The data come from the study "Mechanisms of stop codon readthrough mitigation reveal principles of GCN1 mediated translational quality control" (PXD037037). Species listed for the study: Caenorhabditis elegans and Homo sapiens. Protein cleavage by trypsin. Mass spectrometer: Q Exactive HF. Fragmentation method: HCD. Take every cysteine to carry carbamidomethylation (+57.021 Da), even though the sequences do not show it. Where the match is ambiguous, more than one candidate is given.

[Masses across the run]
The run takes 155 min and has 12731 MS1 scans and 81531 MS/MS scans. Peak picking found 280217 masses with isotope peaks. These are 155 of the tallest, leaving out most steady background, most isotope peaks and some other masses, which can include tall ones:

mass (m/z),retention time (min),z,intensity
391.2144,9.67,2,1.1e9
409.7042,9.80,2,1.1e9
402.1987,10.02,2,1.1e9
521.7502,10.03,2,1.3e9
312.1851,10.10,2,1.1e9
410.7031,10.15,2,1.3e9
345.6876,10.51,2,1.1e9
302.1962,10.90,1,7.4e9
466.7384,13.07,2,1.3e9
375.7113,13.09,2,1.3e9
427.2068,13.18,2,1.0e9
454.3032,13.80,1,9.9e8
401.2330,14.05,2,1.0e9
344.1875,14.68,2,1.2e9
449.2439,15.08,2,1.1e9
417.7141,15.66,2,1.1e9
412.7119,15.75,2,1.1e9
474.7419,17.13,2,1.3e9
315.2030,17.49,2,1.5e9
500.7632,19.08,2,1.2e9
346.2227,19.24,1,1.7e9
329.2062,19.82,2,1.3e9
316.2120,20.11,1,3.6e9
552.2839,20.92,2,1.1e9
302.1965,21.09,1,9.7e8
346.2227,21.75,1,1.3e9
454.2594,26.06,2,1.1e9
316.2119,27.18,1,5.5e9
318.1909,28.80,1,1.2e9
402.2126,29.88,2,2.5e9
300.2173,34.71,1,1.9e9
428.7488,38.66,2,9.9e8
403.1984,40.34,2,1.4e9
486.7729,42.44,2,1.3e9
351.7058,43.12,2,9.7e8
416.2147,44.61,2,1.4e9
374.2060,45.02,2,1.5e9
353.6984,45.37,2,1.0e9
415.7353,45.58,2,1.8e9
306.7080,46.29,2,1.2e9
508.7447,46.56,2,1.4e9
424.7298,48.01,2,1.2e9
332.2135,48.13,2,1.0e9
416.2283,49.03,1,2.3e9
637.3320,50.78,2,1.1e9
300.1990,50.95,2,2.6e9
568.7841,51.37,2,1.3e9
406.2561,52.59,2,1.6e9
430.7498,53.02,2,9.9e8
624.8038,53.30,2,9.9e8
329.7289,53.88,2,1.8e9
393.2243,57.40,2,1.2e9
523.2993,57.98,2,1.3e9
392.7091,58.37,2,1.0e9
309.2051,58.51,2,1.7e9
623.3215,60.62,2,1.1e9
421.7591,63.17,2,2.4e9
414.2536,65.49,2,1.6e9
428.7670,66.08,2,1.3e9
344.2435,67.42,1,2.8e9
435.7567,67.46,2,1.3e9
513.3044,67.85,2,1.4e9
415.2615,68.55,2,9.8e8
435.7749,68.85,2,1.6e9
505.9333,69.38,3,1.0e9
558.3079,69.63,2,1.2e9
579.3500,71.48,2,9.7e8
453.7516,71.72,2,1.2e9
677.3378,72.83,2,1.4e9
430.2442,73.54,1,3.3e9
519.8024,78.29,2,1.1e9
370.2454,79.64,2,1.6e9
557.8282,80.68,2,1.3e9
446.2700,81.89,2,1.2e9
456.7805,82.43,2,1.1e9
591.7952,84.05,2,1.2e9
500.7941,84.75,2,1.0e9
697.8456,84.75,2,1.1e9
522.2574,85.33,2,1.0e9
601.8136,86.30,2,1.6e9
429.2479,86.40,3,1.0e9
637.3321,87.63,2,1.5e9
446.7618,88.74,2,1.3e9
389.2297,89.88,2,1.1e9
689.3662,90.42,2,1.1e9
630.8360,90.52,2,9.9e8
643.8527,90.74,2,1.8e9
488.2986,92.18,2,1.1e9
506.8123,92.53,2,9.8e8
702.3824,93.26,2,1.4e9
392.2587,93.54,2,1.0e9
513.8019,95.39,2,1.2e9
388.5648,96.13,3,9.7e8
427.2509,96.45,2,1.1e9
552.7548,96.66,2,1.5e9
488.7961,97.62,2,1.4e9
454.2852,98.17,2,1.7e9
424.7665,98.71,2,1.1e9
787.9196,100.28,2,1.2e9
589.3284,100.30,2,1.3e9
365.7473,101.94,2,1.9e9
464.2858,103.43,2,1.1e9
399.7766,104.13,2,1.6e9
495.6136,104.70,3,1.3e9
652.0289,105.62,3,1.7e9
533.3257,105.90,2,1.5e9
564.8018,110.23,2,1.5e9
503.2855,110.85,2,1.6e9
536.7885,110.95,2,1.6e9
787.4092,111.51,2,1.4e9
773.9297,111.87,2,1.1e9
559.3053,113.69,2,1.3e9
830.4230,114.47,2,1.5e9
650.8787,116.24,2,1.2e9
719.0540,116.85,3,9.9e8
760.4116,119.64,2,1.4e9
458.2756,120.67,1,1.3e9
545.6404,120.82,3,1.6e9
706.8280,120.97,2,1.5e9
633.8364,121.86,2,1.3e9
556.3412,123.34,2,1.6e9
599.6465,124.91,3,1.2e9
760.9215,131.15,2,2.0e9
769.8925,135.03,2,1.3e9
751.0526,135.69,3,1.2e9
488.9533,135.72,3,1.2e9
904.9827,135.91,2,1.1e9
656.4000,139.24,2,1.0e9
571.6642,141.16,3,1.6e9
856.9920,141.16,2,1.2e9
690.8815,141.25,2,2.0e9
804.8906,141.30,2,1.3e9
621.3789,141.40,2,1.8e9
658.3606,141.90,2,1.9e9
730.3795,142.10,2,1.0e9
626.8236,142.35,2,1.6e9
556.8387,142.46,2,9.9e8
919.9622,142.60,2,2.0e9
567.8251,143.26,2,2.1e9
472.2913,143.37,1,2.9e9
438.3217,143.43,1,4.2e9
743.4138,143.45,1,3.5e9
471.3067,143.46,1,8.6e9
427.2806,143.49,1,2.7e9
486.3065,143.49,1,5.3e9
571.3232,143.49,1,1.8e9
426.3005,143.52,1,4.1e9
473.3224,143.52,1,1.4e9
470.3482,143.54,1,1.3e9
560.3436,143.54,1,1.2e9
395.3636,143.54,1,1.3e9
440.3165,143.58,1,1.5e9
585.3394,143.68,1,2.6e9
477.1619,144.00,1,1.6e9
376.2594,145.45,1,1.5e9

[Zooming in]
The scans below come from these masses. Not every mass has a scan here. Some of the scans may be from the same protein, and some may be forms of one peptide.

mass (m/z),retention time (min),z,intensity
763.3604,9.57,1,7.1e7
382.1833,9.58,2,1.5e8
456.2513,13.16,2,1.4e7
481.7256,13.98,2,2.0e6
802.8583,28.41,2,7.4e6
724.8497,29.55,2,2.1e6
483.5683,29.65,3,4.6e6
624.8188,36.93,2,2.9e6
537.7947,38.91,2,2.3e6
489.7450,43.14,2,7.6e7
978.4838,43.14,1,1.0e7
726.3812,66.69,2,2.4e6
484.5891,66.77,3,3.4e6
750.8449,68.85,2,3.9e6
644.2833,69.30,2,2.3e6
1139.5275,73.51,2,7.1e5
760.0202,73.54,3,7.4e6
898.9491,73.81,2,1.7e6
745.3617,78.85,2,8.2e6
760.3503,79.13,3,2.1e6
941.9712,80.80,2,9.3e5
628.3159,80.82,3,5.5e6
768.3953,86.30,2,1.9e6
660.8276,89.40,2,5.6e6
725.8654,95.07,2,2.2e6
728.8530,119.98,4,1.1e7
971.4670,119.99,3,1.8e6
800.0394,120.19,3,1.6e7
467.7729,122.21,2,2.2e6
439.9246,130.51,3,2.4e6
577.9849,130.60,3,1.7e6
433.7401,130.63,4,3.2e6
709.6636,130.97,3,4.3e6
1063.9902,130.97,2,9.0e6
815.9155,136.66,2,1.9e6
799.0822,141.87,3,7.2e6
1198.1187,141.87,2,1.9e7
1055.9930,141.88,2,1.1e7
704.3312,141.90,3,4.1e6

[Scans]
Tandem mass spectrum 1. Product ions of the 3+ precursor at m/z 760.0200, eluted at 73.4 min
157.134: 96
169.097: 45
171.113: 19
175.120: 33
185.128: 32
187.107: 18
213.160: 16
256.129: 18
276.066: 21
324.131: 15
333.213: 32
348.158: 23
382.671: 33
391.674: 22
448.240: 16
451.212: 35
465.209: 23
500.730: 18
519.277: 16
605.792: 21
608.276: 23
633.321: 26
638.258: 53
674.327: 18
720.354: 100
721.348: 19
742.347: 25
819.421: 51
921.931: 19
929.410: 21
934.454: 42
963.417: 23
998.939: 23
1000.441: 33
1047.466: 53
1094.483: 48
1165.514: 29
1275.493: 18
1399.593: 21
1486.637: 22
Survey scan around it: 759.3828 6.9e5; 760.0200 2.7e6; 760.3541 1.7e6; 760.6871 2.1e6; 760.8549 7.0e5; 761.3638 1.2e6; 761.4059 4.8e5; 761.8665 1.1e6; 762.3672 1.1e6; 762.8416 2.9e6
Fragment annotation: 157.134 = a2, 169.097 = int(PA), 185.128 = b2, 187.107 = int(VS), 256.129 = int(PAS), 276.066 = int(CD), 333.213 = y3, 448.240 = y4, 519.277 = y5, 608.276 = int(PASQSH), 633.321 = y6, 720.354 = y7, 819.421 = y8, 934.454 = y9, 963.417 = y18++, 998.939 = y19++, 1047.466 = y20++, 1094.483 = y10, 1165.514 = y11, 1486.637 = y14
Sequence: ALPASQSHSSFACDVSNADSVK
Confidence: very high
Source protein: (3R)-3-hydroxyacyl-CoA dehydrogenase (dhs-25, Q19246)

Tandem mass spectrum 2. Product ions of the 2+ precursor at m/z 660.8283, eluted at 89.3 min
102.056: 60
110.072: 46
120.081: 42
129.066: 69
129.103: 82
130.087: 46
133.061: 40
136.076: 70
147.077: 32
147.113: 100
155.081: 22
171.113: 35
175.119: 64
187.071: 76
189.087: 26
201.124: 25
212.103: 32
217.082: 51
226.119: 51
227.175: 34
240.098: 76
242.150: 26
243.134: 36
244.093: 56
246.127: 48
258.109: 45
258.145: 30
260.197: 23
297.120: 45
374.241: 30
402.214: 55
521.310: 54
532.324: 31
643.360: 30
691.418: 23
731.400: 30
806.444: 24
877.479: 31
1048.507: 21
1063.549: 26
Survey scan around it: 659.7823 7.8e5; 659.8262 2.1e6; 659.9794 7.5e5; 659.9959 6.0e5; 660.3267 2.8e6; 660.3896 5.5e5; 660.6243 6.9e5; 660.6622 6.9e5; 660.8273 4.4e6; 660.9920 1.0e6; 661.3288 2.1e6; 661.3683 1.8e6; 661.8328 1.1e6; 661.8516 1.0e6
Fragment annotation: 102.056 = a1, 120.081 = F immonium, 129.103 = y1-H2O, 130.087 = y1-NH3, 147.113 = y1, 240.098 = b2-H2O, 258.109 = b2, 260.197 = y2, 297.120 = b3-H2O, 374.241 = y3, 521.310 = y4, 691.418 = y6, 806.444 = y7, 877.479 = y8, 1063.549 = y10
Sequence: EQGEADAVFNIK
Confidence: very high
Source protein: Cell division cycle 5-like protein (cdc-5l, G5EFC4)

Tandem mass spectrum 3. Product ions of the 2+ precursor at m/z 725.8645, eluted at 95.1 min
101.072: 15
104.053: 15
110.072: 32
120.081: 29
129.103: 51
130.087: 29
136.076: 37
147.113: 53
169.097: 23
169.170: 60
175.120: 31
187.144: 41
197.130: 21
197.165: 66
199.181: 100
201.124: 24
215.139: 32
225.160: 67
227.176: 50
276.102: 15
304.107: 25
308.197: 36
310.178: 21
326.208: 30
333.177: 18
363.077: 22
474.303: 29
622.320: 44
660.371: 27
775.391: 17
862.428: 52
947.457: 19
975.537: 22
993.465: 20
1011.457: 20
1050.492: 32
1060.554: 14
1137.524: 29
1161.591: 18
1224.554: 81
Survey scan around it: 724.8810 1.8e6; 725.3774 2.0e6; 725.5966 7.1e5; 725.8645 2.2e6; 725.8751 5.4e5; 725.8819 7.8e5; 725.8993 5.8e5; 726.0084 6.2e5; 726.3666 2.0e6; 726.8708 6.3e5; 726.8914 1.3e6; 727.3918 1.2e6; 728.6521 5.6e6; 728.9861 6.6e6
Fragment annotation: 104.053 = M immonium, 175.120 = y1, 199.181 = a2, 227.176 = b2, 276.102 = int(SGM), 474.303 = y4, 660.371 = y6, 775.391 = y7, 862.428 = y8, 993.465 = y9, 1050.492 = y10, 1137.524 = y11, 1224.554 = y12
Sequence: LLSSGMSDADLVSR
Confidence: very high
Source protein: Coelomocyte uptake defective protein 15 (cup-15, Q09322)

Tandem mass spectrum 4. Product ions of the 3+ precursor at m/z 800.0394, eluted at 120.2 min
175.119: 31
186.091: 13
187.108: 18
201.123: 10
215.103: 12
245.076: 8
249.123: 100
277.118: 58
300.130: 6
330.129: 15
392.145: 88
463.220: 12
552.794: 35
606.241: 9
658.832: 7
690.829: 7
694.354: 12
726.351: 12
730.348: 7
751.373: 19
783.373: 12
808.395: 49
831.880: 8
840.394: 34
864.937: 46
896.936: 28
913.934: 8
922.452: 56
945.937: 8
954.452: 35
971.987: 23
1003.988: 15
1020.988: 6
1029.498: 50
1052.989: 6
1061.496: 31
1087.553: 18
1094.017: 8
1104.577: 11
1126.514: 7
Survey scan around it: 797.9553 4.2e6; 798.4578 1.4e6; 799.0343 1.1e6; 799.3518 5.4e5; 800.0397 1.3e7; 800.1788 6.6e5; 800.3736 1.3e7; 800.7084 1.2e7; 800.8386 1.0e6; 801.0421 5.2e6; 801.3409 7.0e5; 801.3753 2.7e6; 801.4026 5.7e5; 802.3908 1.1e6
Fragment annotation: 175.119 = y1, 187.108 = int(DV-CO), 215.103 = int(DV), 245.076 = int(ED), 249.123 = a2, 277.118 = b2, 300.130 = int(NNA), 330.129 = int(DVD), 392.145 = b3, 552.794 = y9++, 606.241 = b5, 658.832 = y11-CH4SO++, 690.829 = y11++, 694.354 = y12-CH4SO++, 726.351 = y12++, 730.348 = y6-NH3, 751.373 = y13-CH4SO++, 783.373 = y13++, 808.395 = y14-CH4SO++, 831.880 = y14-NH3++, 840.394 = y14++, 864.937 = y15-CH4SO++, 896.936 = y15++, 922.452 = y16-CH4SO++, 945.937 = y16-NH3++, 954.452 = y16++, 971.987 = y17-CH4SO++, 1003.988 = y17++, 1029.498 = y18-CH4SO++, 1052.989 = y18-NH3++, 1061.496 = y18++, 1087.553 = y9-NH3, 1104.577 = y9
Sequence: FEDVDINNAM(+15.99)EPFLTAERDR
Confidence: very high
Source protein: NADH dehydrogenase [ubiquinone] 1 alpha subcomplex subunit 13 (ndua-13, O44955)

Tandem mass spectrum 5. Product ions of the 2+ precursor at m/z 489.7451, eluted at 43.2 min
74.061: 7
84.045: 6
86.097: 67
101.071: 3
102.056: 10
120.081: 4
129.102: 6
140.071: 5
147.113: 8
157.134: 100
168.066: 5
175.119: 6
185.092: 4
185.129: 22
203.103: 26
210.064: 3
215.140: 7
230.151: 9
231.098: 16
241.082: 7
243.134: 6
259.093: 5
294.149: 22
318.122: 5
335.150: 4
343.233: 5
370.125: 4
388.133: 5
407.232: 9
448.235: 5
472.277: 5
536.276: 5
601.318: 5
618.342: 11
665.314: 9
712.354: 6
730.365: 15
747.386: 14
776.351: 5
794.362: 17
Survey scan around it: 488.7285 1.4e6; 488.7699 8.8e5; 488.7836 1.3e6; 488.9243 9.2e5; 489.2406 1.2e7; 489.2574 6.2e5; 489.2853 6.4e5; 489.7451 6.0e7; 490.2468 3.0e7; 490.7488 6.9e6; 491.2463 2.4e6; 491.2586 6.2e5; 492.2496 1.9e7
Fragment annotation: 84.045 = E-H2O immonium, 86.097 = L/I immonium, 102.056 = E immonium, 129.102 = y1-H2O, 147.113 = y1, 157.134 = a2, 185.129 = b2, 215.140 = int(LE-CO), 230.151 = y2-CH4SO, 231.098 = int(EE-CO), 241.082 = int(EE-H2O), 243.134 = int(LE), 259.093 = int(EE), 294.149 = y2, 343.233 = y3-CH4SO, 370.125 = int(EEE-H2O), 388.133 = int(EEE), 407.232 = y3, 472.277 = y4-CH4SO, 536.276 = y4, 601.318 = y5-CH4SO, 665.314 = y5, 730.365 = y6-CH4SO, 776.351 = y6-H2O, 794.362 = y6
Sequence: ALEEEIM(+15.99)K
Confidence: very high
Source protein: NADH dehydrogenase [ubiquinone] 1 alpha subcomplex subunit 13 (ndua-13, O44955)

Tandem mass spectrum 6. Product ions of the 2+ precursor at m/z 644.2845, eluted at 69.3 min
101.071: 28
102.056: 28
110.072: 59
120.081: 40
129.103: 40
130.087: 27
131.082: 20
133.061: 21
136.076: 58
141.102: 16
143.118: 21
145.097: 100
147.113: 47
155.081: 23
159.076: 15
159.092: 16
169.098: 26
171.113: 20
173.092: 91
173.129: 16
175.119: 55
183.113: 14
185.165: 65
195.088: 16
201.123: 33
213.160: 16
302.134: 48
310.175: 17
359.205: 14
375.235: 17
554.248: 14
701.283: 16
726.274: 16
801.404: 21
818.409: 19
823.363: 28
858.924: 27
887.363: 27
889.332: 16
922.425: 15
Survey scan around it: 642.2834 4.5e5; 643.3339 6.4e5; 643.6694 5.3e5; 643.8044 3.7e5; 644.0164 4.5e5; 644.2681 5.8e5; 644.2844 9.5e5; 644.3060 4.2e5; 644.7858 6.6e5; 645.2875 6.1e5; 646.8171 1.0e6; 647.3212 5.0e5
Fragment annotation: 102.056 = E immonium, 129.103 = y1-H2O, 130.087 = y1-NH3, 136.076 = Y immonium, 145.097 = a2, 147.113 = y1, 155.081 = b2-H2O, 159.092 = W immonium, 173.092 = b2, 302.134 = b3, 310.175 = y2, 554.248 = y4, 701.283 = y5, 823.363 = y6-CH4SO, 887.363 = y6
Sequence: TAEVWM(+15.99)DEYK
Confidence: very high
Source protein: Polypeptide N-acetylgalactosaminyltransferase 3 (gly-3, P34678) (or a close relative)

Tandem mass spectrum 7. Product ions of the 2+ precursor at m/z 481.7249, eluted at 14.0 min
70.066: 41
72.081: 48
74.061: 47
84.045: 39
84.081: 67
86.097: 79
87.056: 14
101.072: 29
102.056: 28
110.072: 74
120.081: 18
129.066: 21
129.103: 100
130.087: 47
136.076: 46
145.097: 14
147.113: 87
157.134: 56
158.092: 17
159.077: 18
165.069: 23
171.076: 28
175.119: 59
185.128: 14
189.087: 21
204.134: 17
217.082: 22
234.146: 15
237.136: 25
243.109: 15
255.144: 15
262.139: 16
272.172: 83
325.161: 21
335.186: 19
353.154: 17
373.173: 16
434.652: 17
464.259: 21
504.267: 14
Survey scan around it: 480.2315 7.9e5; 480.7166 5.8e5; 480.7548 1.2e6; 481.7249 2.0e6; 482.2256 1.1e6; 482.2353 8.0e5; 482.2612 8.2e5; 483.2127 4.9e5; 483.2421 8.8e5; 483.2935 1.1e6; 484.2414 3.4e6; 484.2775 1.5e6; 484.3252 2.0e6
Fragment annotation: 74.061 = a1, 84.045 = E-H2O immonium, 84.081 = K-NH3 immonium, 86.097 = L/I immonium, 87.056 = N immonium, 101.072 = Q immonium, 102.056 = E immonium, 129.103 = y1-H2O, 130.087 = y1-NH3, 147.113 = y1, 189.087 = a2, 217.082 = b2, 262.139 = y2, 373.173 = y3-H2O, 504.267 = y4
Sequence: TDNQLEDK
Confidence: very high
Source protein: Ribosomal RNA small subunit methyltransferase nep-1 (emg-1, Q9XX15)

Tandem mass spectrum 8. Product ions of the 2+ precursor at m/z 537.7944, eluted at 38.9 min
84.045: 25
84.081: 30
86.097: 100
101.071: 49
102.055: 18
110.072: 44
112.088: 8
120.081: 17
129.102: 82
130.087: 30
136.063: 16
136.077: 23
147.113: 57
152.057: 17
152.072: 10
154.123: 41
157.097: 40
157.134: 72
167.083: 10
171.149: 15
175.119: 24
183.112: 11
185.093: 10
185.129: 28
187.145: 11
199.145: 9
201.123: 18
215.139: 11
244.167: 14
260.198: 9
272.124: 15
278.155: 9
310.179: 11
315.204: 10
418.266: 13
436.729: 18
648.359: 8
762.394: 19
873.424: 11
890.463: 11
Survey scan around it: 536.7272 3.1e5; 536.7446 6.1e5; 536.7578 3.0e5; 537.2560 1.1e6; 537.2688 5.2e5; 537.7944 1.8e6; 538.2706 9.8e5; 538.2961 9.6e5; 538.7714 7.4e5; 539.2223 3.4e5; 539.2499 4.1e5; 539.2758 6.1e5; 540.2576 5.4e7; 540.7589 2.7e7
Fragment annotation: 84.045 = E-H2O immonium, 84.081 = K-NH3 immonium, 86.097 = L/I immonium, 101.071 = Q immonium, 102.055 = E immonium, 129.102 = y1-H2O, 130.087 = y1-NH3, 147.113 = y1, 157.134 = a2, 185.129 = b2, 260.198 = y2, 418.266 = y4, 436.729 = y8-H2O++, 648.359 = y6, 762.394 = y7, 873.424 = y8-NH3, 890.463 = y8
Sequence: ALQNTESALK
Confidence: very high
Source protein: Cell division cycle 5-like protein (cdc-5l, G5EFC4)

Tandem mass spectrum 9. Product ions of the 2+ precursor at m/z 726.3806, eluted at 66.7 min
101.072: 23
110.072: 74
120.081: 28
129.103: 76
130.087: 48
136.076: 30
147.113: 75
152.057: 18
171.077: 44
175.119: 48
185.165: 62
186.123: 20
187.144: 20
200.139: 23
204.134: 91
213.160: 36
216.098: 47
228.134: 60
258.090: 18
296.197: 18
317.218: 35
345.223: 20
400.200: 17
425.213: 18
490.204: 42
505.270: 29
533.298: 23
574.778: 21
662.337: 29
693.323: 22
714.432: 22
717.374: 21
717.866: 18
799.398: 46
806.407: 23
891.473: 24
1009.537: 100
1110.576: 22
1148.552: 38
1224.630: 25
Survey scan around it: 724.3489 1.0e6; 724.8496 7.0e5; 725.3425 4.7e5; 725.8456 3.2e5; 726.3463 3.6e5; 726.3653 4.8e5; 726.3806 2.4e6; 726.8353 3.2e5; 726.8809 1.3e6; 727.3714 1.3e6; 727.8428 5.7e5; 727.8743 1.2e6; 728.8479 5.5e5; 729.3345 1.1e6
Fragment annotation: 110.072 = H immonium, 129.103 = y1-H2O, 130.087 = y1-NH3, 147.113 = y1, 186.123 = y2-H2O, 200.139 = a3, 204.134 = y2, 216.098 = int(NT), 228.134 = b3, 317.218 = y3, 400.200 = y7++, 425.213 = b5-H2O, 505.270 = y9++, 533.298 = y5, 662.337 = y6, 693.323 = int(PLHESE), 717.374 = parent-H2O++, 717.866 = parent-NH3++, 799.398 = y7, 1009.537 = y9, 1110.576 = y10, 1224.630 = y11
Sequence: GGLNTPLHESELGK
Confidence: very high
Source protein: Cell division cycle 5-like protein (cdc-5l, G5EFC4)

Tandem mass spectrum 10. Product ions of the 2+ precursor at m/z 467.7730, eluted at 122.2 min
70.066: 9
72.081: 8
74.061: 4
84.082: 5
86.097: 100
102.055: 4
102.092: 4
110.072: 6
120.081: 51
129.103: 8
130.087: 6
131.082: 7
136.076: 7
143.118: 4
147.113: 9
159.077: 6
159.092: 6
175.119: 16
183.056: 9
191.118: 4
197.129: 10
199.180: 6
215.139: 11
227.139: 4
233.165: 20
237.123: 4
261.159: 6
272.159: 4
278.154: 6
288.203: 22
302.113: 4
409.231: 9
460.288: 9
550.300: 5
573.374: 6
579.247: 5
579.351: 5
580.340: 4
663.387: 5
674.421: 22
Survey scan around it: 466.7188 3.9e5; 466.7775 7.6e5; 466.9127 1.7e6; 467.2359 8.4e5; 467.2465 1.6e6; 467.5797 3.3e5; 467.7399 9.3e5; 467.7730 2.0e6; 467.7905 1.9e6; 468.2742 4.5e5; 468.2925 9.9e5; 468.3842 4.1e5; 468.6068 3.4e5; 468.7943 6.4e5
Fragment annotation: 86.097 = L/I immonium, 120.081 = F immonium, 131.082 = a2, 159.077 = b2, 175.119 = y1, 233.165 = int(IF-CO), 261.159 = int(IF), 272.159 = b3, 288.203 = y2, 550.300 = y4, 663.387 = y5
Sequence: SALIFDIR
Confidence: very high
Source protein: ubiquitinyl hydrolase 1 (usp-50, G5EBW2)

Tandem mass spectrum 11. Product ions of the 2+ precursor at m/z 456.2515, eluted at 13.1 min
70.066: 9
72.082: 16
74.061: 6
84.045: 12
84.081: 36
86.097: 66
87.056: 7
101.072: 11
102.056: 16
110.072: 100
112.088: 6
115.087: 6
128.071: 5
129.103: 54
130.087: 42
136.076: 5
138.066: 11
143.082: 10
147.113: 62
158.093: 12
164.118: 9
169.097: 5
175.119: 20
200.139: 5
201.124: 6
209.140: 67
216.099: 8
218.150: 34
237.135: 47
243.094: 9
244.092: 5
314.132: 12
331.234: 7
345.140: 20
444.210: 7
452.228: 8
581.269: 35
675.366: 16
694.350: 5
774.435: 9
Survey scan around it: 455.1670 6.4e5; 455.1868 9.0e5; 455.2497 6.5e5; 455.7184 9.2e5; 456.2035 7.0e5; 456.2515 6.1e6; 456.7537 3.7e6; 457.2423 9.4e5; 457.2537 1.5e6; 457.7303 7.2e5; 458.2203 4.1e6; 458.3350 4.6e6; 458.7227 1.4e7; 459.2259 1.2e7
Fragment annotation: 72.082 = V immonium, 74.061 = T immonium, 84.045 = E-H2O immonium, 84.081 = K-NH3 immonium, 86.097 = L/I immonium, 87.056 = N immonium, 102.056 = E immonium, 110.072 = H immonium, 129.103 = y1-H2O, 130.087 = y1-NH3, 147.113 = y1, 200.139 = y2-H2O, 201.124 = y2-NH3, 209.140 = a2, 216.099 = int(TN), 218.150 = y2, 237.135 = b2, 244.092 = int(NE), 331.234 = y3, 345.140 = int(TNE), 444.210 = int(VTNE), 452.228 = b4, 581.269 = b5, 675.366 = y6, 694.350 = b6, 774.435 = y7
Sequence: HVTNEIAK
Confidence: very high
Source protein: Conserved secreted protein (C33C12.4, O16576)

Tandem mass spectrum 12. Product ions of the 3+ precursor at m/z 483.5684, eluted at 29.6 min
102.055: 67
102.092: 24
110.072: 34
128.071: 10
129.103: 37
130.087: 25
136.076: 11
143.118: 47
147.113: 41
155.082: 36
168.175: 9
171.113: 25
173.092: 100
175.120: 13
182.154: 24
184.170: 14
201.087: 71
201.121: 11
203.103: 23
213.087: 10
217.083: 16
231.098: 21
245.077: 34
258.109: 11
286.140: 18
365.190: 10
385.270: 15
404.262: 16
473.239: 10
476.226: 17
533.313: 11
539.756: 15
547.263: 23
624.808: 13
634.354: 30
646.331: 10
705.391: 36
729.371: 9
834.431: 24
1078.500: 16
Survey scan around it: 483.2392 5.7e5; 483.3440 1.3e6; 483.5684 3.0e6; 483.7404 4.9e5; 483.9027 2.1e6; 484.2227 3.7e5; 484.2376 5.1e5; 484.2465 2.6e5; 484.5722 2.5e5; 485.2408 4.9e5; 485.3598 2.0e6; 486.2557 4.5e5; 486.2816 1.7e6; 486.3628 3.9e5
Fragment annotation: 102.055 = E immonium, 129.103 = y1-H2O, 130.087 = y1-NH3, 143.118 = int(GL-CO), 147.113 = y1, 171.113 = int(GL), 173.092 = a2, 201.087 = b2, 203.103 = int(TE-CO), 213.087 = int(TE-H2O), 217.083 = int(DE-CO), 231.098 = int(TE), 245.077 = int(DE), 258.109 = b3, 286.140 = int(GLD), 404.262 = y3, 473.239 = y8-H2O++, 539.756 = y9++, 624.808 = y11++, 634.354 = y5, 705.391 = y6, 834.431 = y7, 1078.500 = y9
Sequence: AEGLDEEATETRK
Confidence: very high
Source protein: Cell division cycle 5-like protein (cdc-5l, G5EFC4)

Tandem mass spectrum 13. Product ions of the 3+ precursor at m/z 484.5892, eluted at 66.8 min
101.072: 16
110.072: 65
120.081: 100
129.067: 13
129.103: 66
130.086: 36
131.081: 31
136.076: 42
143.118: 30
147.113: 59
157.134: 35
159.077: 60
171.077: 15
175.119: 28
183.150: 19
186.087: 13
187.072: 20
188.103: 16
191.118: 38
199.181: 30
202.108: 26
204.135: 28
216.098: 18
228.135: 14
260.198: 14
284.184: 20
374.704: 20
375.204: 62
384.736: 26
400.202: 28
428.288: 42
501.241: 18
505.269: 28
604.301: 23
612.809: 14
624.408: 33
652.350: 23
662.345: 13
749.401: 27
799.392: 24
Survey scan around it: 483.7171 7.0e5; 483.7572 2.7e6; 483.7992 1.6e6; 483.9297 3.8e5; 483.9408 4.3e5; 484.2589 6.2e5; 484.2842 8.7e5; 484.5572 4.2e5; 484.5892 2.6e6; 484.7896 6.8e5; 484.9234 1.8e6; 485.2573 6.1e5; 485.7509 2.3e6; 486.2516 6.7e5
Same neutral mass as scan 9, in a different charge state and at about the same time. Shared peaks include that scan's b3, y1, y2, y6, y7, y7++ and y9++.
Fragment annotation: 110.072 = H immonium, 129.103 = y1-H2O, 130.086 = y1-NH3, 147.113 = y1, 204.135 = y2, 228.135 = b3, 400.202 = y7++, 505.269 = y9++, 604.301 = y11-NH3++, 612.809 = y11++, 662.345 = y6, 799.392 = y7
Sequence: GGLNTPLHESELGK
Confidence: high
Source protein: Cell division cycle 5-like protein (cdc-5l, G5EFC4)

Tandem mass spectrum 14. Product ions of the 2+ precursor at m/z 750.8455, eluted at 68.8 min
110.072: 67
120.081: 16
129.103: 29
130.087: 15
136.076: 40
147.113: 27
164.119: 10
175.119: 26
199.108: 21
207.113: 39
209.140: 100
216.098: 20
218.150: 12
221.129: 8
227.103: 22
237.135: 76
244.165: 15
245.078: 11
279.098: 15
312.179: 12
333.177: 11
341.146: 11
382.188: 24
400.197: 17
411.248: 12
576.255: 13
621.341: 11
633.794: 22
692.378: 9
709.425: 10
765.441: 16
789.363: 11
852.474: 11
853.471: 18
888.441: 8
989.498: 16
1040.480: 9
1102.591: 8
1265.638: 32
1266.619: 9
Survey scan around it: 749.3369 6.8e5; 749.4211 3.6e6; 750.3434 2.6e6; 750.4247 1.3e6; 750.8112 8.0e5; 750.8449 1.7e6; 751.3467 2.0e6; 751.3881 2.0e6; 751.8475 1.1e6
Fragment annotation: 120.081 = F immonium, 129.103 = y1-H2O, 130.087 = y1-NH3, 147.113 = y1, 207.113 = a2, 218.150 = y2, 341.146 = int(PEN), 576.255 = y11-H2O++, 621.341 = y6, 633.794 = y12++, 692.378 = y7, 1040.480 = y10
Sequence: SFPENSM(+15.99)AGFAQAK
Confidence: high
Source protein: GP-PDE domain-containing protein (CELE_T12B3.3, Q9UAW8)

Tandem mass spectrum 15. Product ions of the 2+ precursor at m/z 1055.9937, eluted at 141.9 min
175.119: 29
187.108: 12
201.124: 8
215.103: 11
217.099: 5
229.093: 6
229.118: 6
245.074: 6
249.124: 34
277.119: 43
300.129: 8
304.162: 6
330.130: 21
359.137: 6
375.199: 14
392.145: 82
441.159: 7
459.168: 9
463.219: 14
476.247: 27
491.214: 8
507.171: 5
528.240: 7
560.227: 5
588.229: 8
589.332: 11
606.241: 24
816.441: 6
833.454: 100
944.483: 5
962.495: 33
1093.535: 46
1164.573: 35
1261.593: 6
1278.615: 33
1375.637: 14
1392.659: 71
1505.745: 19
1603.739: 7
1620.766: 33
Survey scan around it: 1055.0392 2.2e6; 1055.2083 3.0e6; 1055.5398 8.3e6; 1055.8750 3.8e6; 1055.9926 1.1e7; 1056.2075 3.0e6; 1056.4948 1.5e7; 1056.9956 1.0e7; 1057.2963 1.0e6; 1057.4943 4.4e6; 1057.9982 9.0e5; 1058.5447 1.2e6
Relative to scan 4, this peptide measures about 287.12 Da lighter. Shared peaks include scan 4's b2, b3, b5 and y1.
Fragment annotation: 175.119 = y1, 187.108 = int(DV-CO), 201.124 = int(DI-CO), 215.103 = int(DV), 229.093 = int(NN), 229.118 = int(DI), 249.124 = a2, 277.119 = b2, 300.129 = int(NNA), 304.162 = y2, 330.130 = int(DVD), 375.199 = y3, 392.145 = b3, 463.219 = a4, 476.247 = y4, 491.214 = b4, 588.229 = b5-H2O, 589.332 = y5, 606.241 = b5, 833.454 = y7, 944.483 = y8-H2O, 962.495 = y8, 1093.535 = y9, 1164.573 = y10, 1261.593 = y11-NH3, 1278.615 = y11, 1375.637 = y12-NH3, 1392.659 = y12, 1505.745 = y13, 1603.739 = y14-NH3, 1620.766 = y14
Sequence: FEDVDINNAMEPFLTAER
Confidence: very high
Source protein: NADH dehydrogenase [ubiquinone] 1 alpha subcomplex subunit 13 (ndua-13, O44955)

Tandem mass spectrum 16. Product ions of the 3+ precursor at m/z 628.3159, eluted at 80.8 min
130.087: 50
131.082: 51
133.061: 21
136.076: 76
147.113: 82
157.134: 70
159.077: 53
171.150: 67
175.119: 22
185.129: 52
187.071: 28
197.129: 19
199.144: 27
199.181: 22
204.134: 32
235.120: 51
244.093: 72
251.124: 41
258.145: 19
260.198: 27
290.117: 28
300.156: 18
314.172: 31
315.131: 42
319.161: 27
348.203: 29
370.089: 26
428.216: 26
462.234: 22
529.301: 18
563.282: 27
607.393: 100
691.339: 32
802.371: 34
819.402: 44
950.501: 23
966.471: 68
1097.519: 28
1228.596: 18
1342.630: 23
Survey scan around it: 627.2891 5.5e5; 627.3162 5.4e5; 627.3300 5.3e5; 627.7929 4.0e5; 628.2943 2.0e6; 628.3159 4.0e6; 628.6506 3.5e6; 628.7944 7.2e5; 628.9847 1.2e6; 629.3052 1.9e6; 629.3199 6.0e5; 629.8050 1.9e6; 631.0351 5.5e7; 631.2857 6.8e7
Fragment annotation: 130.087 = y1-NH3, 136.076 = Y immonium, 147.113 = y1, 157.134 = a2, 185.129 = b2, 260.198 = y2, 300.156 = b3, 315.131 = int(ADQ), 348.203 = int(PHI), 428.216 = b4, 607.393 = y5, 950.501 = y8, 1228.596 = y10, 1342.630 = y11
Sequence: IADQINDYNNDPHIIK
Confidence: very high
Source protein: Secreted protein (CELE_W09D6.4, Q9XUJ5)

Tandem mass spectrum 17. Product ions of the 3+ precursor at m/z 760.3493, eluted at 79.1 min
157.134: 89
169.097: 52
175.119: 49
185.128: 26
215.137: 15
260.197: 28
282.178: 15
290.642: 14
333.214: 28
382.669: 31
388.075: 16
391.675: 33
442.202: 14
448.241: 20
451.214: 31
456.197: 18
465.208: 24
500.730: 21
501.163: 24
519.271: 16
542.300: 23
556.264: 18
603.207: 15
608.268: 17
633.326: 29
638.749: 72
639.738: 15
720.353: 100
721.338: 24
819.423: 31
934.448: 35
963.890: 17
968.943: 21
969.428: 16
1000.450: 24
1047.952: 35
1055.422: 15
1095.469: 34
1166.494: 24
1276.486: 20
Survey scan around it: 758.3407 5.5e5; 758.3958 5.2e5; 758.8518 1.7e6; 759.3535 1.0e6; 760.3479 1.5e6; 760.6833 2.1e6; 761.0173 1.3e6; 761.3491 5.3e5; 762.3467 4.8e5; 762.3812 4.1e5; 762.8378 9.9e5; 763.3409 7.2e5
Fragment annotation: 157.134 = a2, 185.128 = b2, 282.178 = b3, 333.214 = y3, 448.241 = y4, 519.271 = y5, 633.326 = y6, 720.353 = y7, 819.423 = y8, 934.448 = y9, 1047.952 = y20++
Sequence: ALPASQ(+0.98)SHSSFACDVSNADSVK
Confidence: very low
Source protein: (3R)-3-hydroxyacyl-CoA dehydrogenase (dhs-25, Q19246), if the peptide is right

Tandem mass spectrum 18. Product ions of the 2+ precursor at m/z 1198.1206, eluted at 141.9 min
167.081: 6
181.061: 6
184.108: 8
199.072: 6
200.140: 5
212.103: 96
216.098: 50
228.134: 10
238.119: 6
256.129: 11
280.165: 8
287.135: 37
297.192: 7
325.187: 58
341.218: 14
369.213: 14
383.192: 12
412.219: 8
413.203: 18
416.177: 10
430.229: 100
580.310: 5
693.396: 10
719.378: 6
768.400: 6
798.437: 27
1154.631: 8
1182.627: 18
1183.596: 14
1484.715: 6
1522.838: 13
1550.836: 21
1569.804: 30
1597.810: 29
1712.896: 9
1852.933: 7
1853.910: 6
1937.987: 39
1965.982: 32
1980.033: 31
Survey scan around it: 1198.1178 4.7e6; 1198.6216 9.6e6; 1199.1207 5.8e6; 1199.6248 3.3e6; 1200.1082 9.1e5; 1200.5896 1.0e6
Fragment annotation: 184.108 = int(PN-CO), 199.072 = b2-NH3, 200.140 = int(NL-CO), 212.103 = int(PN), 216.098 = b2, 228.134 = int(NL), 238.119 = int(PTG-H2O), 256.129 = int(PTG), 287.135 = b3, 325.187 = int(LPN), 369.213 = int(GIPT), 383.192 = int(PGLD), 412.219 = y4-H2O, 413.203 = y4-NH3, 416.177 = b4, 430.229 = y4, 580.310 = int(PTGLPN), 798.437 = y8, 1484.715 = b14, 1569.804 = a15, 1597.810 = b15, 1712.896 = y16, 1852.933 = b18
Sequence: SQAEPGLDQTRPFGIPTGLPNLS
Confidence: high
Source protein: Probable mitochondrial import inner membrane translocase subunit tim-17B.1 (timm-17B.1, O44477)

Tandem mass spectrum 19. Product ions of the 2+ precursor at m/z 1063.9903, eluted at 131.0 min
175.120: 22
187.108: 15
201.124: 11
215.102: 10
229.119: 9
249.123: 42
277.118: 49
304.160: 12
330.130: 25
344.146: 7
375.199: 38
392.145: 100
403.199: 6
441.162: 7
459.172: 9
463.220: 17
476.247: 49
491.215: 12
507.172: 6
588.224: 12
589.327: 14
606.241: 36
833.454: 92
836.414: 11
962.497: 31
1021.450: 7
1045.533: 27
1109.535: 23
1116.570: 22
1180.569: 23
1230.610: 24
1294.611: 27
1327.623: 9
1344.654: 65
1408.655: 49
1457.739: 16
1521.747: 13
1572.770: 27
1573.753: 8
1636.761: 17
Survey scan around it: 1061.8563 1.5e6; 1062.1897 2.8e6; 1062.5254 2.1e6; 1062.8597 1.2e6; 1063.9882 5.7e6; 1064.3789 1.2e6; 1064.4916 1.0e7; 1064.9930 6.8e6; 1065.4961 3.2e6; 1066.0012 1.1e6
Relative to scan 15, this peptide measures about 15.99 Da heavier. Shared peaks include that scan's b5, y1, y2, y3, y4, y5, y7 and y8. Moved by the same mass: scan 15's y9 to 1109.535, y10 to 1180.569, y11 to 1294.611, y12 to 1408.655, y13 to 1521.747.
Fragment annotation: 175.120 = y1, 187.108 = int(DV-CO), 201.124 = int(DI-CO), 215.102 = int(DV), 229.119 = int(DI), 249.123 = a2, 277.118 = b2, 304.160 = y2, 330.130 = int(DVD), 344.146 = int(EDV), 375.199 = y3, 392.145 = b3, 459.172 = int(EDVD), 463.220 = a4, 476.247 = y4, 491.215 = b4, 588.224 = b5-H2O, 589.327 = y5, 606.241 = b5, 833.454 = y7, 962.497 = y8, 1045.533 = y9-CH4SO, 1109.535 = y9, 1116.570 = y10-CH4SO, 1180.569 = y10, 1230.610 = y11-CH4SO, 1294.611 = y11, 1344.654 = y12-CH4SO, 1408.655 = y12, 1457.739 = y13-CH4SO, 1521.747 = y13, 1572.770 = y14-CH4SO, 1636.761 = y14
Sequence: FEDVDINNAM(+15.99)EPFLTAER
Confidence: very high
Source protein: NADH dehydrogenase [ubiquinone] 1 alpha subcomplex subunit 13 (ndua-13, O44955)

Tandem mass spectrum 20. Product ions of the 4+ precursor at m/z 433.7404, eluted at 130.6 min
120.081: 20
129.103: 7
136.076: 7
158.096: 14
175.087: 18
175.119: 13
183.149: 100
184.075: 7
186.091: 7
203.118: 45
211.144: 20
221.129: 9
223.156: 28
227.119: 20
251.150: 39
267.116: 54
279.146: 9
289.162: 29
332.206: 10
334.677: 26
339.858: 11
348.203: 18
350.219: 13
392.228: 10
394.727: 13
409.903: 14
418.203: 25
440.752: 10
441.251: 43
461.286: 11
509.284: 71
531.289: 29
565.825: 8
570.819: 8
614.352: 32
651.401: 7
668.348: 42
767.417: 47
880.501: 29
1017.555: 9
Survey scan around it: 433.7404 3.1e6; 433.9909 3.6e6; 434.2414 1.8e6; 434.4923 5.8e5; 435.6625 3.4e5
Fragment annotation: 120.081 = F immonium, 175.119 = y1, 183.149 = int(PI-CO), 211.144 = int(PI), 223.156 = int(IH-CO), 251.150 = int(IH), 267.116 = a2, 289.162 = y2, 334.677 = y5++, 339.858 = y8+++, 348.203 = int(PIH), 350.219 = int(HLV), 409.903 = y10+++, 418.203 = y3, 440.752 = y7++, 441.251 = b4-CH4SO, 461.286 = int(IPIH), 509.284 = y8++, 531.289 = y4, 565.825 = y9++, 614.352 = y10++, 668.348 = y5, 767.417 = y6, 880.501 = y7, 1017.555 = y8
Sequence: M(+15.99)FPIPIHLVHLENR
Confidence: very high
Source protein: Polypeptide N-acetylgalactosaminyltransferase 3 (gly-3, P34678)

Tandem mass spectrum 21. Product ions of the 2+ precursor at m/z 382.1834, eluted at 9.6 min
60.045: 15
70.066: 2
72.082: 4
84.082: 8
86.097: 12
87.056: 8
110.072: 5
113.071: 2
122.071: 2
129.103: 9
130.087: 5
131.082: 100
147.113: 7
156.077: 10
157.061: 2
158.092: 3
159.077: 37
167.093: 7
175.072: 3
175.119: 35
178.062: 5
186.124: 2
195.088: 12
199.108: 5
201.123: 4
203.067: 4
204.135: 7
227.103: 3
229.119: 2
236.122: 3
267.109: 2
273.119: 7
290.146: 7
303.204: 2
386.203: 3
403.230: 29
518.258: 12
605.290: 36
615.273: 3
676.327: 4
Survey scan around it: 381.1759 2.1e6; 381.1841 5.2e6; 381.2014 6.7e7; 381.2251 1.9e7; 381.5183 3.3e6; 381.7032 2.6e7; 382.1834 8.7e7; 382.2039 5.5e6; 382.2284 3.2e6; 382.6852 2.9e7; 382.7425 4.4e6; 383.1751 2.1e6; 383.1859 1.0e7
Fragment annotation: 60.045 = a1, 72.082 = V immonium, 131.082 = a2, 158.092 = y1-NH3, 159.077 = b2, 175.119 = y1, 201.123 = int(EV-CO), 229.119 = int(EV), 273.119 = y2-NH3, 290.146 = y2, 518.258 = y4, 605.290 = y5, 676.327 = y6
Sequence: SASEVDR
Confidence: high
Source protein: Matrix metalloproteinase-9 (MMP9, P14780, Homo sapiens)

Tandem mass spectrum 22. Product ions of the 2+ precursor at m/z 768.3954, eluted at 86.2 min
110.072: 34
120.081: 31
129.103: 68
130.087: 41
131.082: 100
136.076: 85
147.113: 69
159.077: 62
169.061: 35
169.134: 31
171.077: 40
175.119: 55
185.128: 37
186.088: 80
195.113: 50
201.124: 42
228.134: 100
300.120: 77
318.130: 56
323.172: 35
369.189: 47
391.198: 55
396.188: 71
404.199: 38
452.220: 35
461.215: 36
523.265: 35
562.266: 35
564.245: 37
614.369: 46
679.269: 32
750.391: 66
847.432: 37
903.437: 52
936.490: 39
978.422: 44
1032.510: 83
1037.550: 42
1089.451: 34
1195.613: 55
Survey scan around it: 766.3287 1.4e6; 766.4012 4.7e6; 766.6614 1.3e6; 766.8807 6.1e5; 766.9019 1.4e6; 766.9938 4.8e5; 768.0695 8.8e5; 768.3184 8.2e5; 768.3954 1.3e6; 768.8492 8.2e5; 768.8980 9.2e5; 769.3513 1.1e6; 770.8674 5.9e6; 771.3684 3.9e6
Fragment annotation: 136.076 = Y immonium, 175.119 = y1, 228.134 = b2, 391.198 = b3, 847.432 = y7, 1032.510 = y9
Sequence: LNYINATINESQR
Confidence: moderate
Source protein: CYtochrome P450 family (cyp-33e2, Q27499), if the peptide is right

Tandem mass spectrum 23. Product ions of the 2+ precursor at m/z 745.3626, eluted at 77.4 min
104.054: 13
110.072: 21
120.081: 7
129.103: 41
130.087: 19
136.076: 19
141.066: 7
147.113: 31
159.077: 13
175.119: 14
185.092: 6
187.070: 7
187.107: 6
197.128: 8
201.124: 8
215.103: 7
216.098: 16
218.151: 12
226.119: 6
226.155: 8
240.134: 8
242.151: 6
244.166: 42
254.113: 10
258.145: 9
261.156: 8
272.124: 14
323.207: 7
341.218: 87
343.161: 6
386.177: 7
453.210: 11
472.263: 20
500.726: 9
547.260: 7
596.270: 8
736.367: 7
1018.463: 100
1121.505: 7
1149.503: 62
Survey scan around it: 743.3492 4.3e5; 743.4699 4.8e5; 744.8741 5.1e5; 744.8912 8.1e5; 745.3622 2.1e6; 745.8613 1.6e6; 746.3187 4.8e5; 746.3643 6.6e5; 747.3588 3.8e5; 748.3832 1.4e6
Fragment annotation: 104.054 = M immonium, 120.081 = F immonium, 129.103 = y1-H2O, 130.087 = y1-NH3, 141.066 = int(TG-H2O), 147.113 = y1, 159.077 = int(TG), 187.107 = a2, 215.103 = b2, 226.155 = y2-H2O, 244.166 = y2, 254.113 = b3-H2O, 272.124 = b3, 323.207 = y3-H2O, 341.218 = y3, 343.161 = b4, 472.263 = y4, 500.726 = b9-H2O++, 547.260 = int(FRQD), 1018.463 = b9, 1121.505 = a10, 1149.503 = b10
Sequence: (+42.01)-ATGAEFRQDMPPK
Confidence: very high
Source protein: NADH dehydrogenase [ubiquinone] 1 alpha subcomplex subunit 13 (ndua-13, O44955)

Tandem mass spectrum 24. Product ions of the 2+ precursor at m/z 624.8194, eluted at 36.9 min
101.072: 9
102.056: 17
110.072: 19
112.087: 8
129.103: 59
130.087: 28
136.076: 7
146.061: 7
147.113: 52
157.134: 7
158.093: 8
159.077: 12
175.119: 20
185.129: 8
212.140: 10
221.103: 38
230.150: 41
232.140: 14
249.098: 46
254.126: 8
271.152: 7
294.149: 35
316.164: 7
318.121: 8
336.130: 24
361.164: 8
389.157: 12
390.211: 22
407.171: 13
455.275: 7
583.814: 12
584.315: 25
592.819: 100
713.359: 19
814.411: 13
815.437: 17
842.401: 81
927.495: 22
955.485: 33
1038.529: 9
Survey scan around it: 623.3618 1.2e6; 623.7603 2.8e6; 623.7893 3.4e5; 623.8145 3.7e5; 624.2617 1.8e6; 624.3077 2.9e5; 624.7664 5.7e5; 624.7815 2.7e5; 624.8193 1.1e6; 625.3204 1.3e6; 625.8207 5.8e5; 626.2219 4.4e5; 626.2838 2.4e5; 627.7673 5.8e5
Compared with scan 5, the neutral mass is about 270.15 Da heavier. Recurring here: scan 5's y1 and y2. Shifted by that mass: that scan's b2 to 455.275 (b4 here).
Fragment annotation: 102.056 = E immonium, 112.087 = R-NH3 immonium, 129.103 = y1-H2O, 130.087 = y1-NH3, 147.113 = y1, 230.150 = y2-CH4SO, 254.126 = b2-NH3, 271.152 = b2, 294.149 = y2, 455.275 = b4, 584.315 = b5, 592.819 = parent-CH4SO++, 713.359 = b6, 814.411 = a7, 842.401 = b7, 927.495 = a8, 955.485 = b8, 1038.529 = b9-CH4SO
Sequence: NRALEEEIM(+15.99)K
Confidence: very high
Source protein: NADH dehydrogenase [ubiquinone] 1 alpha subcomplex subunit 13 (ndua-13, O44955)

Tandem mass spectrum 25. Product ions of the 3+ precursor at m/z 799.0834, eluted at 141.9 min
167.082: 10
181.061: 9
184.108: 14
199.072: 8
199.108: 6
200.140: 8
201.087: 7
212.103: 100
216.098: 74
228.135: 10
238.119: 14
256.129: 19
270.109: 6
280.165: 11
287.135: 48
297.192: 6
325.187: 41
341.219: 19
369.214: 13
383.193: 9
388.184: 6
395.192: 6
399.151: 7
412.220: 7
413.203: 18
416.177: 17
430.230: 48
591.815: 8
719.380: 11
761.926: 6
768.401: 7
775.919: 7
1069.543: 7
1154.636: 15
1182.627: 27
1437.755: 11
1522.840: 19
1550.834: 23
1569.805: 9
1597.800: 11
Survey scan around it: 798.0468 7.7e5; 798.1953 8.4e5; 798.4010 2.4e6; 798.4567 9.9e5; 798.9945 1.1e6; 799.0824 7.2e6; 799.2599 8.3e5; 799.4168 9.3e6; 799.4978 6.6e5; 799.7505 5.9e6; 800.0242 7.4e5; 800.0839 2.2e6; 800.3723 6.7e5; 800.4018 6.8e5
Same neutral mass as scan 18, at another charge and at about the same time. Recurring here: scan 18's b2, b3, b4, b15 and y4.
Fragment annotation: 199.072 = b2-NH3, 216.098 = b2, 238.119 = int(PTG-H2O), 256.129 = int(PTG), 270.109 = b3-NH3, 287.135 = b3, 325.187 = int(LPN), 369.214 = int(GIPT), 383.193 = int(PGLD), 388.184 = a4, 399.151 = b4-NH3, 412.220 = y4-H2O, 413.203 = y4-NH3, 416.177 = b4, 430.230 = y4, 1569.805 = a15, 1597.800 = b15
Sequence: SQAEPGLDQTRPFGIPTGLPNLS
Confidence: low
Source protein: Probable mitochondrial import inner membrane translocase subunit tim-17B.1 (timm-17B.1, O44477), if the peptide is right

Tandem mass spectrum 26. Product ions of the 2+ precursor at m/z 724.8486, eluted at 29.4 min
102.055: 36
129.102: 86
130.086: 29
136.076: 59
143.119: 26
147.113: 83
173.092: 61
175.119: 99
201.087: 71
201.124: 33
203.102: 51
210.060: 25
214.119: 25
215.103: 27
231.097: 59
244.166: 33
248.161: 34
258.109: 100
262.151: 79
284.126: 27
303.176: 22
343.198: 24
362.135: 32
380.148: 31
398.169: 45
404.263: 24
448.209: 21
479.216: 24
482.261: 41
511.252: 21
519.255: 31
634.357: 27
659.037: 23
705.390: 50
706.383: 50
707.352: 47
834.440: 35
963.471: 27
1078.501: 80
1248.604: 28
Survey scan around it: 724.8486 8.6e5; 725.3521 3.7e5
Same neutral mass as scan 12, in a different charge state and at about the same time. Shared peaks include that scan's b2, b3, y1, y3, y5, y6, y7 and y9.
Fragment annotation: 102.055 = E immonium, 129.102 = y1-H2O, 130.086 = y1-NH3, 147.113 = y1, 173.092 = a2, 201.087 = b2, 258.109 = b3, 404.263 = y3, 634.357 = y5, 705.390 = y6, 834.440 = y7, 963.471 = y8, 1078.501 = y9, 1248.604 = y11
Sequence: AEGLDEEATETRK
Confidence: very high
Source protein: Cell division cycle 5-like protein (cdc-5l, G5EFC4)

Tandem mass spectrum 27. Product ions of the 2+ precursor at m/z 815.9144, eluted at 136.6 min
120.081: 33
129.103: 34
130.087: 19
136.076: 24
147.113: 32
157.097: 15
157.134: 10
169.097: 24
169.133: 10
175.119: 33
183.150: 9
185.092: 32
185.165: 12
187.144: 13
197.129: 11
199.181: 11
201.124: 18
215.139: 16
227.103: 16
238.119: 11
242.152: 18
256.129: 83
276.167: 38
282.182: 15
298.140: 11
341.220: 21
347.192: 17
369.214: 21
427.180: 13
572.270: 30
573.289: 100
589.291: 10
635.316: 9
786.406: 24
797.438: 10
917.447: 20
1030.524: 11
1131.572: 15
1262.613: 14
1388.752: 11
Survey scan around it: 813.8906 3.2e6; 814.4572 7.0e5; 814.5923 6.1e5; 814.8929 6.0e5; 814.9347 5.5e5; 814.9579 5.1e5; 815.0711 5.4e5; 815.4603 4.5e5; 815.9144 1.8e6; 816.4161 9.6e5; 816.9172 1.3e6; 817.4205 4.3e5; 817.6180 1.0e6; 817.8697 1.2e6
Fragment annotation: 129.103 = y1-H2O, 130.087 = y1-NH3, 147.113 = y1, 157.097 = a2, 169.097 = int(PA), 169.133 = int(VP-CO), 185.092 = b2, 187.144 = int(TL-CO), 197.129 = int(VP), 215.139 = int(TL), 227.103 = int(PE), 238.119 = b3-H2O, 256.129 = b3, 282.182 = int(PAI), 298.140 = int(PEA), 341.220 = a4, 347.192 = y3, 369.214 = b4, 427.180 = int(PEAE), 573.289 = y5, 786.406 = y8, 917.447 = y9, 1030.524 = y10, 1131.572 = y11, 1262.613 = y12
Sequence: SPAIMTLMGGVPEAEK
Confidence: very high
Source protein: Uncharacterized protein ZK512.8 (ZK512.8, P34646)

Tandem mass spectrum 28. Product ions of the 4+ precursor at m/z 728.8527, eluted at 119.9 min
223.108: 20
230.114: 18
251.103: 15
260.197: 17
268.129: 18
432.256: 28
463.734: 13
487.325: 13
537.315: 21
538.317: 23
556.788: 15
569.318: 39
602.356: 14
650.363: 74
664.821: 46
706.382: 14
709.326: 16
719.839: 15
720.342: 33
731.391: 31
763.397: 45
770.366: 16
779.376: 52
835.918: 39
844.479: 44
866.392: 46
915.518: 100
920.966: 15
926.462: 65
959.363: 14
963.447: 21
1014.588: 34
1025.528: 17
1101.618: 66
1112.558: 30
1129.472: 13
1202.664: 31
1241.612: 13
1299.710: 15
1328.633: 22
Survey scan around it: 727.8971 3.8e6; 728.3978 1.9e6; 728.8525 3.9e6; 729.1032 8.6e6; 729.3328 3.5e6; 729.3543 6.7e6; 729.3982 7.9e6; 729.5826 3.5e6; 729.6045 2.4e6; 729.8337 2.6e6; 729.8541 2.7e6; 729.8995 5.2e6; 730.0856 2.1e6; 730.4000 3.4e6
Fragment annotation: 223.108 = a2, 230.114 = int(TQ), 251.103 = b2, 432.256 = y4, 463.734 = y8++, 556.788 = y10++, 569.318 = y5, 664.821 = y12++, 706.382 = y6, 719.839 = y13-H2O++, 720.342 = y13-NH3++, 763.397 = y7, 770.366 = y14-H2O++, 779.376 = y14++, 835.918 = y15++, 920.966 = y17++, 926.462 = y8, 959.363 = b9, 1025.528 = y9, 1112.558 = y10, 1129.472 = b11, 1241.612 = y11, 1328.633 = y12
Sequence: YSYGNTDTGLGILTQSESVYGHHSGIR
Confidence: very high
Source protein: Uncharacterized protein (C18B2.3, Q18074)

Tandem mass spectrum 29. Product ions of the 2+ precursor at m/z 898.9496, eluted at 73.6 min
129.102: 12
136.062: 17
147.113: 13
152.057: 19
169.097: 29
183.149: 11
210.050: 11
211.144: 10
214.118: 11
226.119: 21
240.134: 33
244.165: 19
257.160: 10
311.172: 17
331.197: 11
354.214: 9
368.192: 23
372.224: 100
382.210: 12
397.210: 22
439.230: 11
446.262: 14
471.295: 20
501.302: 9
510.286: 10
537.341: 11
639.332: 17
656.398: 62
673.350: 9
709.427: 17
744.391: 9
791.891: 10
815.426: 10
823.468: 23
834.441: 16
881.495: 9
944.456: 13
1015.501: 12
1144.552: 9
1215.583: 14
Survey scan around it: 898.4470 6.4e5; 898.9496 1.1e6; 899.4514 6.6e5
Fragment annotation: -
Sequence: none found

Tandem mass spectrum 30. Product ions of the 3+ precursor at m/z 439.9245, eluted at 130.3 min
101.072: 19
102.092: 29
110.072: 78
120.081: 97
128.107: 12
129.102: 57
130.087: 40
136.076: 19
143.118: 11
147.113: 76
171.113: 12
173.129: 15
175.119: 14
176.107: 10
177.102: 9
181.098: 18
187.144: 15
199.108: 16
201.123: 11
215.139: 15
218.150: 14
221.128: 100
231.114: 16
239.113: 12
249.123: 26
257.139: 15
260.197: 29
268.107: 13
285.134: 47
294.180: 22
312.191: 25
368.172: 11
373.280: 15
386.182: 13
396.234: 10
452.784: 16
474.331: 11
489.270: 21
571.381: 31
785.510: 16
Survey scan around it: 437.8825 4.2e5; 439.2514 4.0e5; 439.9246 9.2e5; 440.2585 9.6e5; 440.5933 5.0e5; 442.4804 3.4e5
Fragment annotation: 110.072 = H immonium, 120.081 = F immonium, 129.102 = y1-H2O, 130.087 = y1-NH3, 147.113 = y1, 171.113 = int(PT-CO), 181.098 = int(PT-H2O), 187.144 = y3++, 199.108 = int(PT), 215.139 = int(TL), 221.128 = a2, 231.114 = b2-H2O, 239.113 = int(HT), 249.123 = b2, 257.139 = int(FH-CO), 260.197 = y2, 285.134 = int(FH), 294.180 = int(TLP-H2O), 312.191 = int(TLP), 368.172 = int(FHT-H2O), 373.280 = y3, 386.182 = int(FHT), 452.784 = y8-H2O++, 474.331 = y4, 571.381 = y5, 785.510 = y7
Sequence: TFFHTLPTLLK
Confidence: very high
Source protein: Armadillo repeat-containing protein 1 (CELE_K05C4.7, Q9XUU5)

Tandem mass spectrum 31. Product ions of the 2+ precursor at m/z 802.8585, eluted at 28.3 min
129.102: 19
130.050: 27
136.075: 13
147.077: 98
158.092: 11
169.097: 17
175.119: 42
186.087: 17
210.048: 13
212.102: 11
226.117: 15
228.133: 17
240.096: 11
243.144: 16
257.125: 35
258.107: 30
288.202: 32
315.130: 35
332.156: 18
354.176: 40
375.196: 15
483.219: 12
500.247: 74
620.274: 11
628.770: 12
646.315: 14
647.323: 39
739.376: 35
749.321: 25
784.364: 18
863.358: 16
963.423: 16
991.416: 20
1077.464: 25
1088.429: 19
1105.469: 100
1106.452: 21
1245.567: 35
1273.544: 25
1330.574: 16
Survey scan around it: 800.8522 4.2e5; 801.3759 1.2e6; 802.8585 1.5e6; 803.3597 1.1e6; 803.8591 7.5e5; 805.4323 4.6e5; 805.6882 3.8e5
Fragment annotation: 130.050 = y1-NH3, 136.075 = Y immonium, 147.077 = y1, 158.092 = int(NA-CO), 169.097 = int(PA), 186.087 = int(NA), 212.102 = int(NP), 226.117 = int(PAG), 257.125 = y2-H2O, 258.107 = y2-NH3, 315.130 = y3-NH3, 332.156 = y3, 354.176 = int(PAGQ), 483.219 = y5-NH3, 500.247 = y5, 620.274 = b5, 628.770 = b11-NH3++, 749.321 = b6, 863.358 = b7, 963.423 = a8, 991.416 = b8, 1077.464 = a9, 1088.429 = b9-NH3, 1105.469 = b9, 1273.544 = b11, 1330.574 = b12
Sequence: DRYNAENQNPAGQQ
Confidence: very high
Source protein: Dosage compensation protein dpy-30 (dpy-30, Q10661)

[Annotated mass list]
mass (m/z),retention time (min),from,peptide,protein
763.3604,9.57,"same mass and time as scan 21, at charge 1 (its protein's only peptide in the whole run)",SASEVDR,MMP9 (rests on one peptide)
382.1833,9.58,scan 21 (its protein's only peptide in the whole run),SASEVDR,MMP9 (rests on one peptide)
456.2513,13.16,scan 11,HVTNEIAK,C33C12.4
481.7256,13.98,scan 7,TDNQLEDK,emg-1
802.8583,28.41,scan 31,DRYNAENQNPAGQQ,dpy-30
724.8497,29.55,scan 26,AEGLDEEATETRK,cdc-5l
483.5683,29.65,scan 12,AEGLDEEATETRK,cdc-5l
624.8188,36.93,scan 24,NRALEEEIM(+15.99)K,ndua-13
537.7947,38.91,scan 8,ALQNTESALK,cdc-5l
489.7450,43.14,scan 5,ALEEEIM(+15.99)K,ndua-13
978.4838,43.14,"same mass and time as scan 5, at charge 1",ALEEEIM(+15.99)K,ndua-13
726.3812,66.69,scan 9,GGLNTPLHESELGK,cdc-5l
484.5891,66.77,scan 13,GGLNTPLHESELGK,cdc-5l
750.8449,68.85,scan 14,SFPENSM(+15.99)AGFAQAK,GP-PDE domain-containing protein (Q9UAW8)
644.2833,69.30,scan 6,TAEVWM(+15.99)DEYK,gly-3 (or a close relative)
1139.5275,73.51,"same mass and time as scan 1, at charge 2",ALPASQSHSSFACDVSNADSVK,dhs-25
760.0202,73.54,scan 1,ALPASQSHSSFACDVSNADSVK,dhs-25
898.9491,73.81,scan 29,unassigned,-
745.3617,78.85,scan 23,(+42.01)-ATGAEFRQDMPPK,ndua-13
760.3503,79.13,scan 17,ALPASQ(+0.98)SHSSFACDVSNADSVK (only a guess),"dhs-25, if the peptide is right"
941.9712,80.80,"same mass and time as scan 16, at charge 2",IADQINDYNNDPHIIK,Secreted protein (Q9XUJ5)
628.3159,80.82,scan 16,IADQINDYNNDPHIIK,Secreted protein (Q9XUJ5)
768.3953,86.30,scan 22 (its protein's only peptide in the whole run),LNYINATINESQR (uncertain),"cyp-33e2, if the peptide is right (rests on one peptide)"
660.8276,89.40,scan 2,EQGEADAVFNIK,cdc-5l
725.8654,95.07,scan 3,LLSSGMSDADLVSR,cup-15
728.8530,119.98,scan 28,YSYGNTDTGLGILTQSESVYGHHSGIR,C18B2.3
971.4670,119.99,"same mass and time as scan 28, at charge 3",YSYGNTDTGLGILTQSESVYGHHSGIR,C18B2.3
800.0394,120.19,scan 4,FEDVDINNAM(+15.99)EPFLTAERDR,ndua-13
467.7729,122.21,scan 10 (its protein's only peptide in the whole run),SALIFDIR,usp-50 (rests on one peptide)
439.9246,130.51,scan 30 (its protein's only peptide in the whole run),TFFHTLPTLLK,Armadillo repeat-containing protein 1 (Q9XUU5) (rests on one peptide)
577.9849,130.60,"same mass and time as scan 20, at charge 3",M(+15.99)FPIPIHLVHLENR,gly-3
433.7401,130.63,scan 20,M(+15.99)FPIPIHLVHLENR,gly-3
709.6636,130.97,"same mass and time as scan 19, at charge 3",FEDVDINNAM(+15.99)EPFLTAER,ndua-13
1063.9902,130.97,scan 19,FEDVDINNAM(+15.99)EPFLTAER,ndua-13
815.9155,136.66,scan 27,SPAIMTLMGGVPEAEK,ZK512.8
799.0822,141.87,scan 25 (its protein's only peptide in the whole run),SQAEPGLDQTRPFGIPTGLPNLS (uncertain),"timm-17B.1, if the peptide is right (rests on one peptide)"
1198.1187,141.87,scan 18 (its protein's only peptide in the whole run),SQAEPGLDQTRPFGIPTGLPNLS,timm-17B.1 (rests on one peptide)
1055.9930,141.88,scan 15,FEDVDINNAMEPFLTAER,ndua-13
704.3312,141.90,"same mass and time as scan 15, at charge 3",FEDVDINNAMEPFLTAER,ndua-13

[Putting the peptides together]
- Scans 2, 8, 9, 12, 13 and 26: 4 peptides of Cell division cycle 5-like protein (cdc-5l, G5EFC4). These scans cover residues 111-123, 272-283 and 363-386 of its 755 residues.
- Scans 4, 5, 15, 19, 23 and 24: 5 peptides of NADH dehydrogenase [ubiquinone] 1 alpha subcomplex subunit 13 (ndua-13, O44955). These scans cover residues 2-14, 63-82 and 91-100 of its 171 residues.
- Scans 6 and 20: 2 peptides of Polypeptide N-acetylgalactosaminyltransferase 3 (gly-3, P34678). These scans cover residues 227-240 and 423-432 of its 612 residues. 1 of the peptides could also come from a close relative.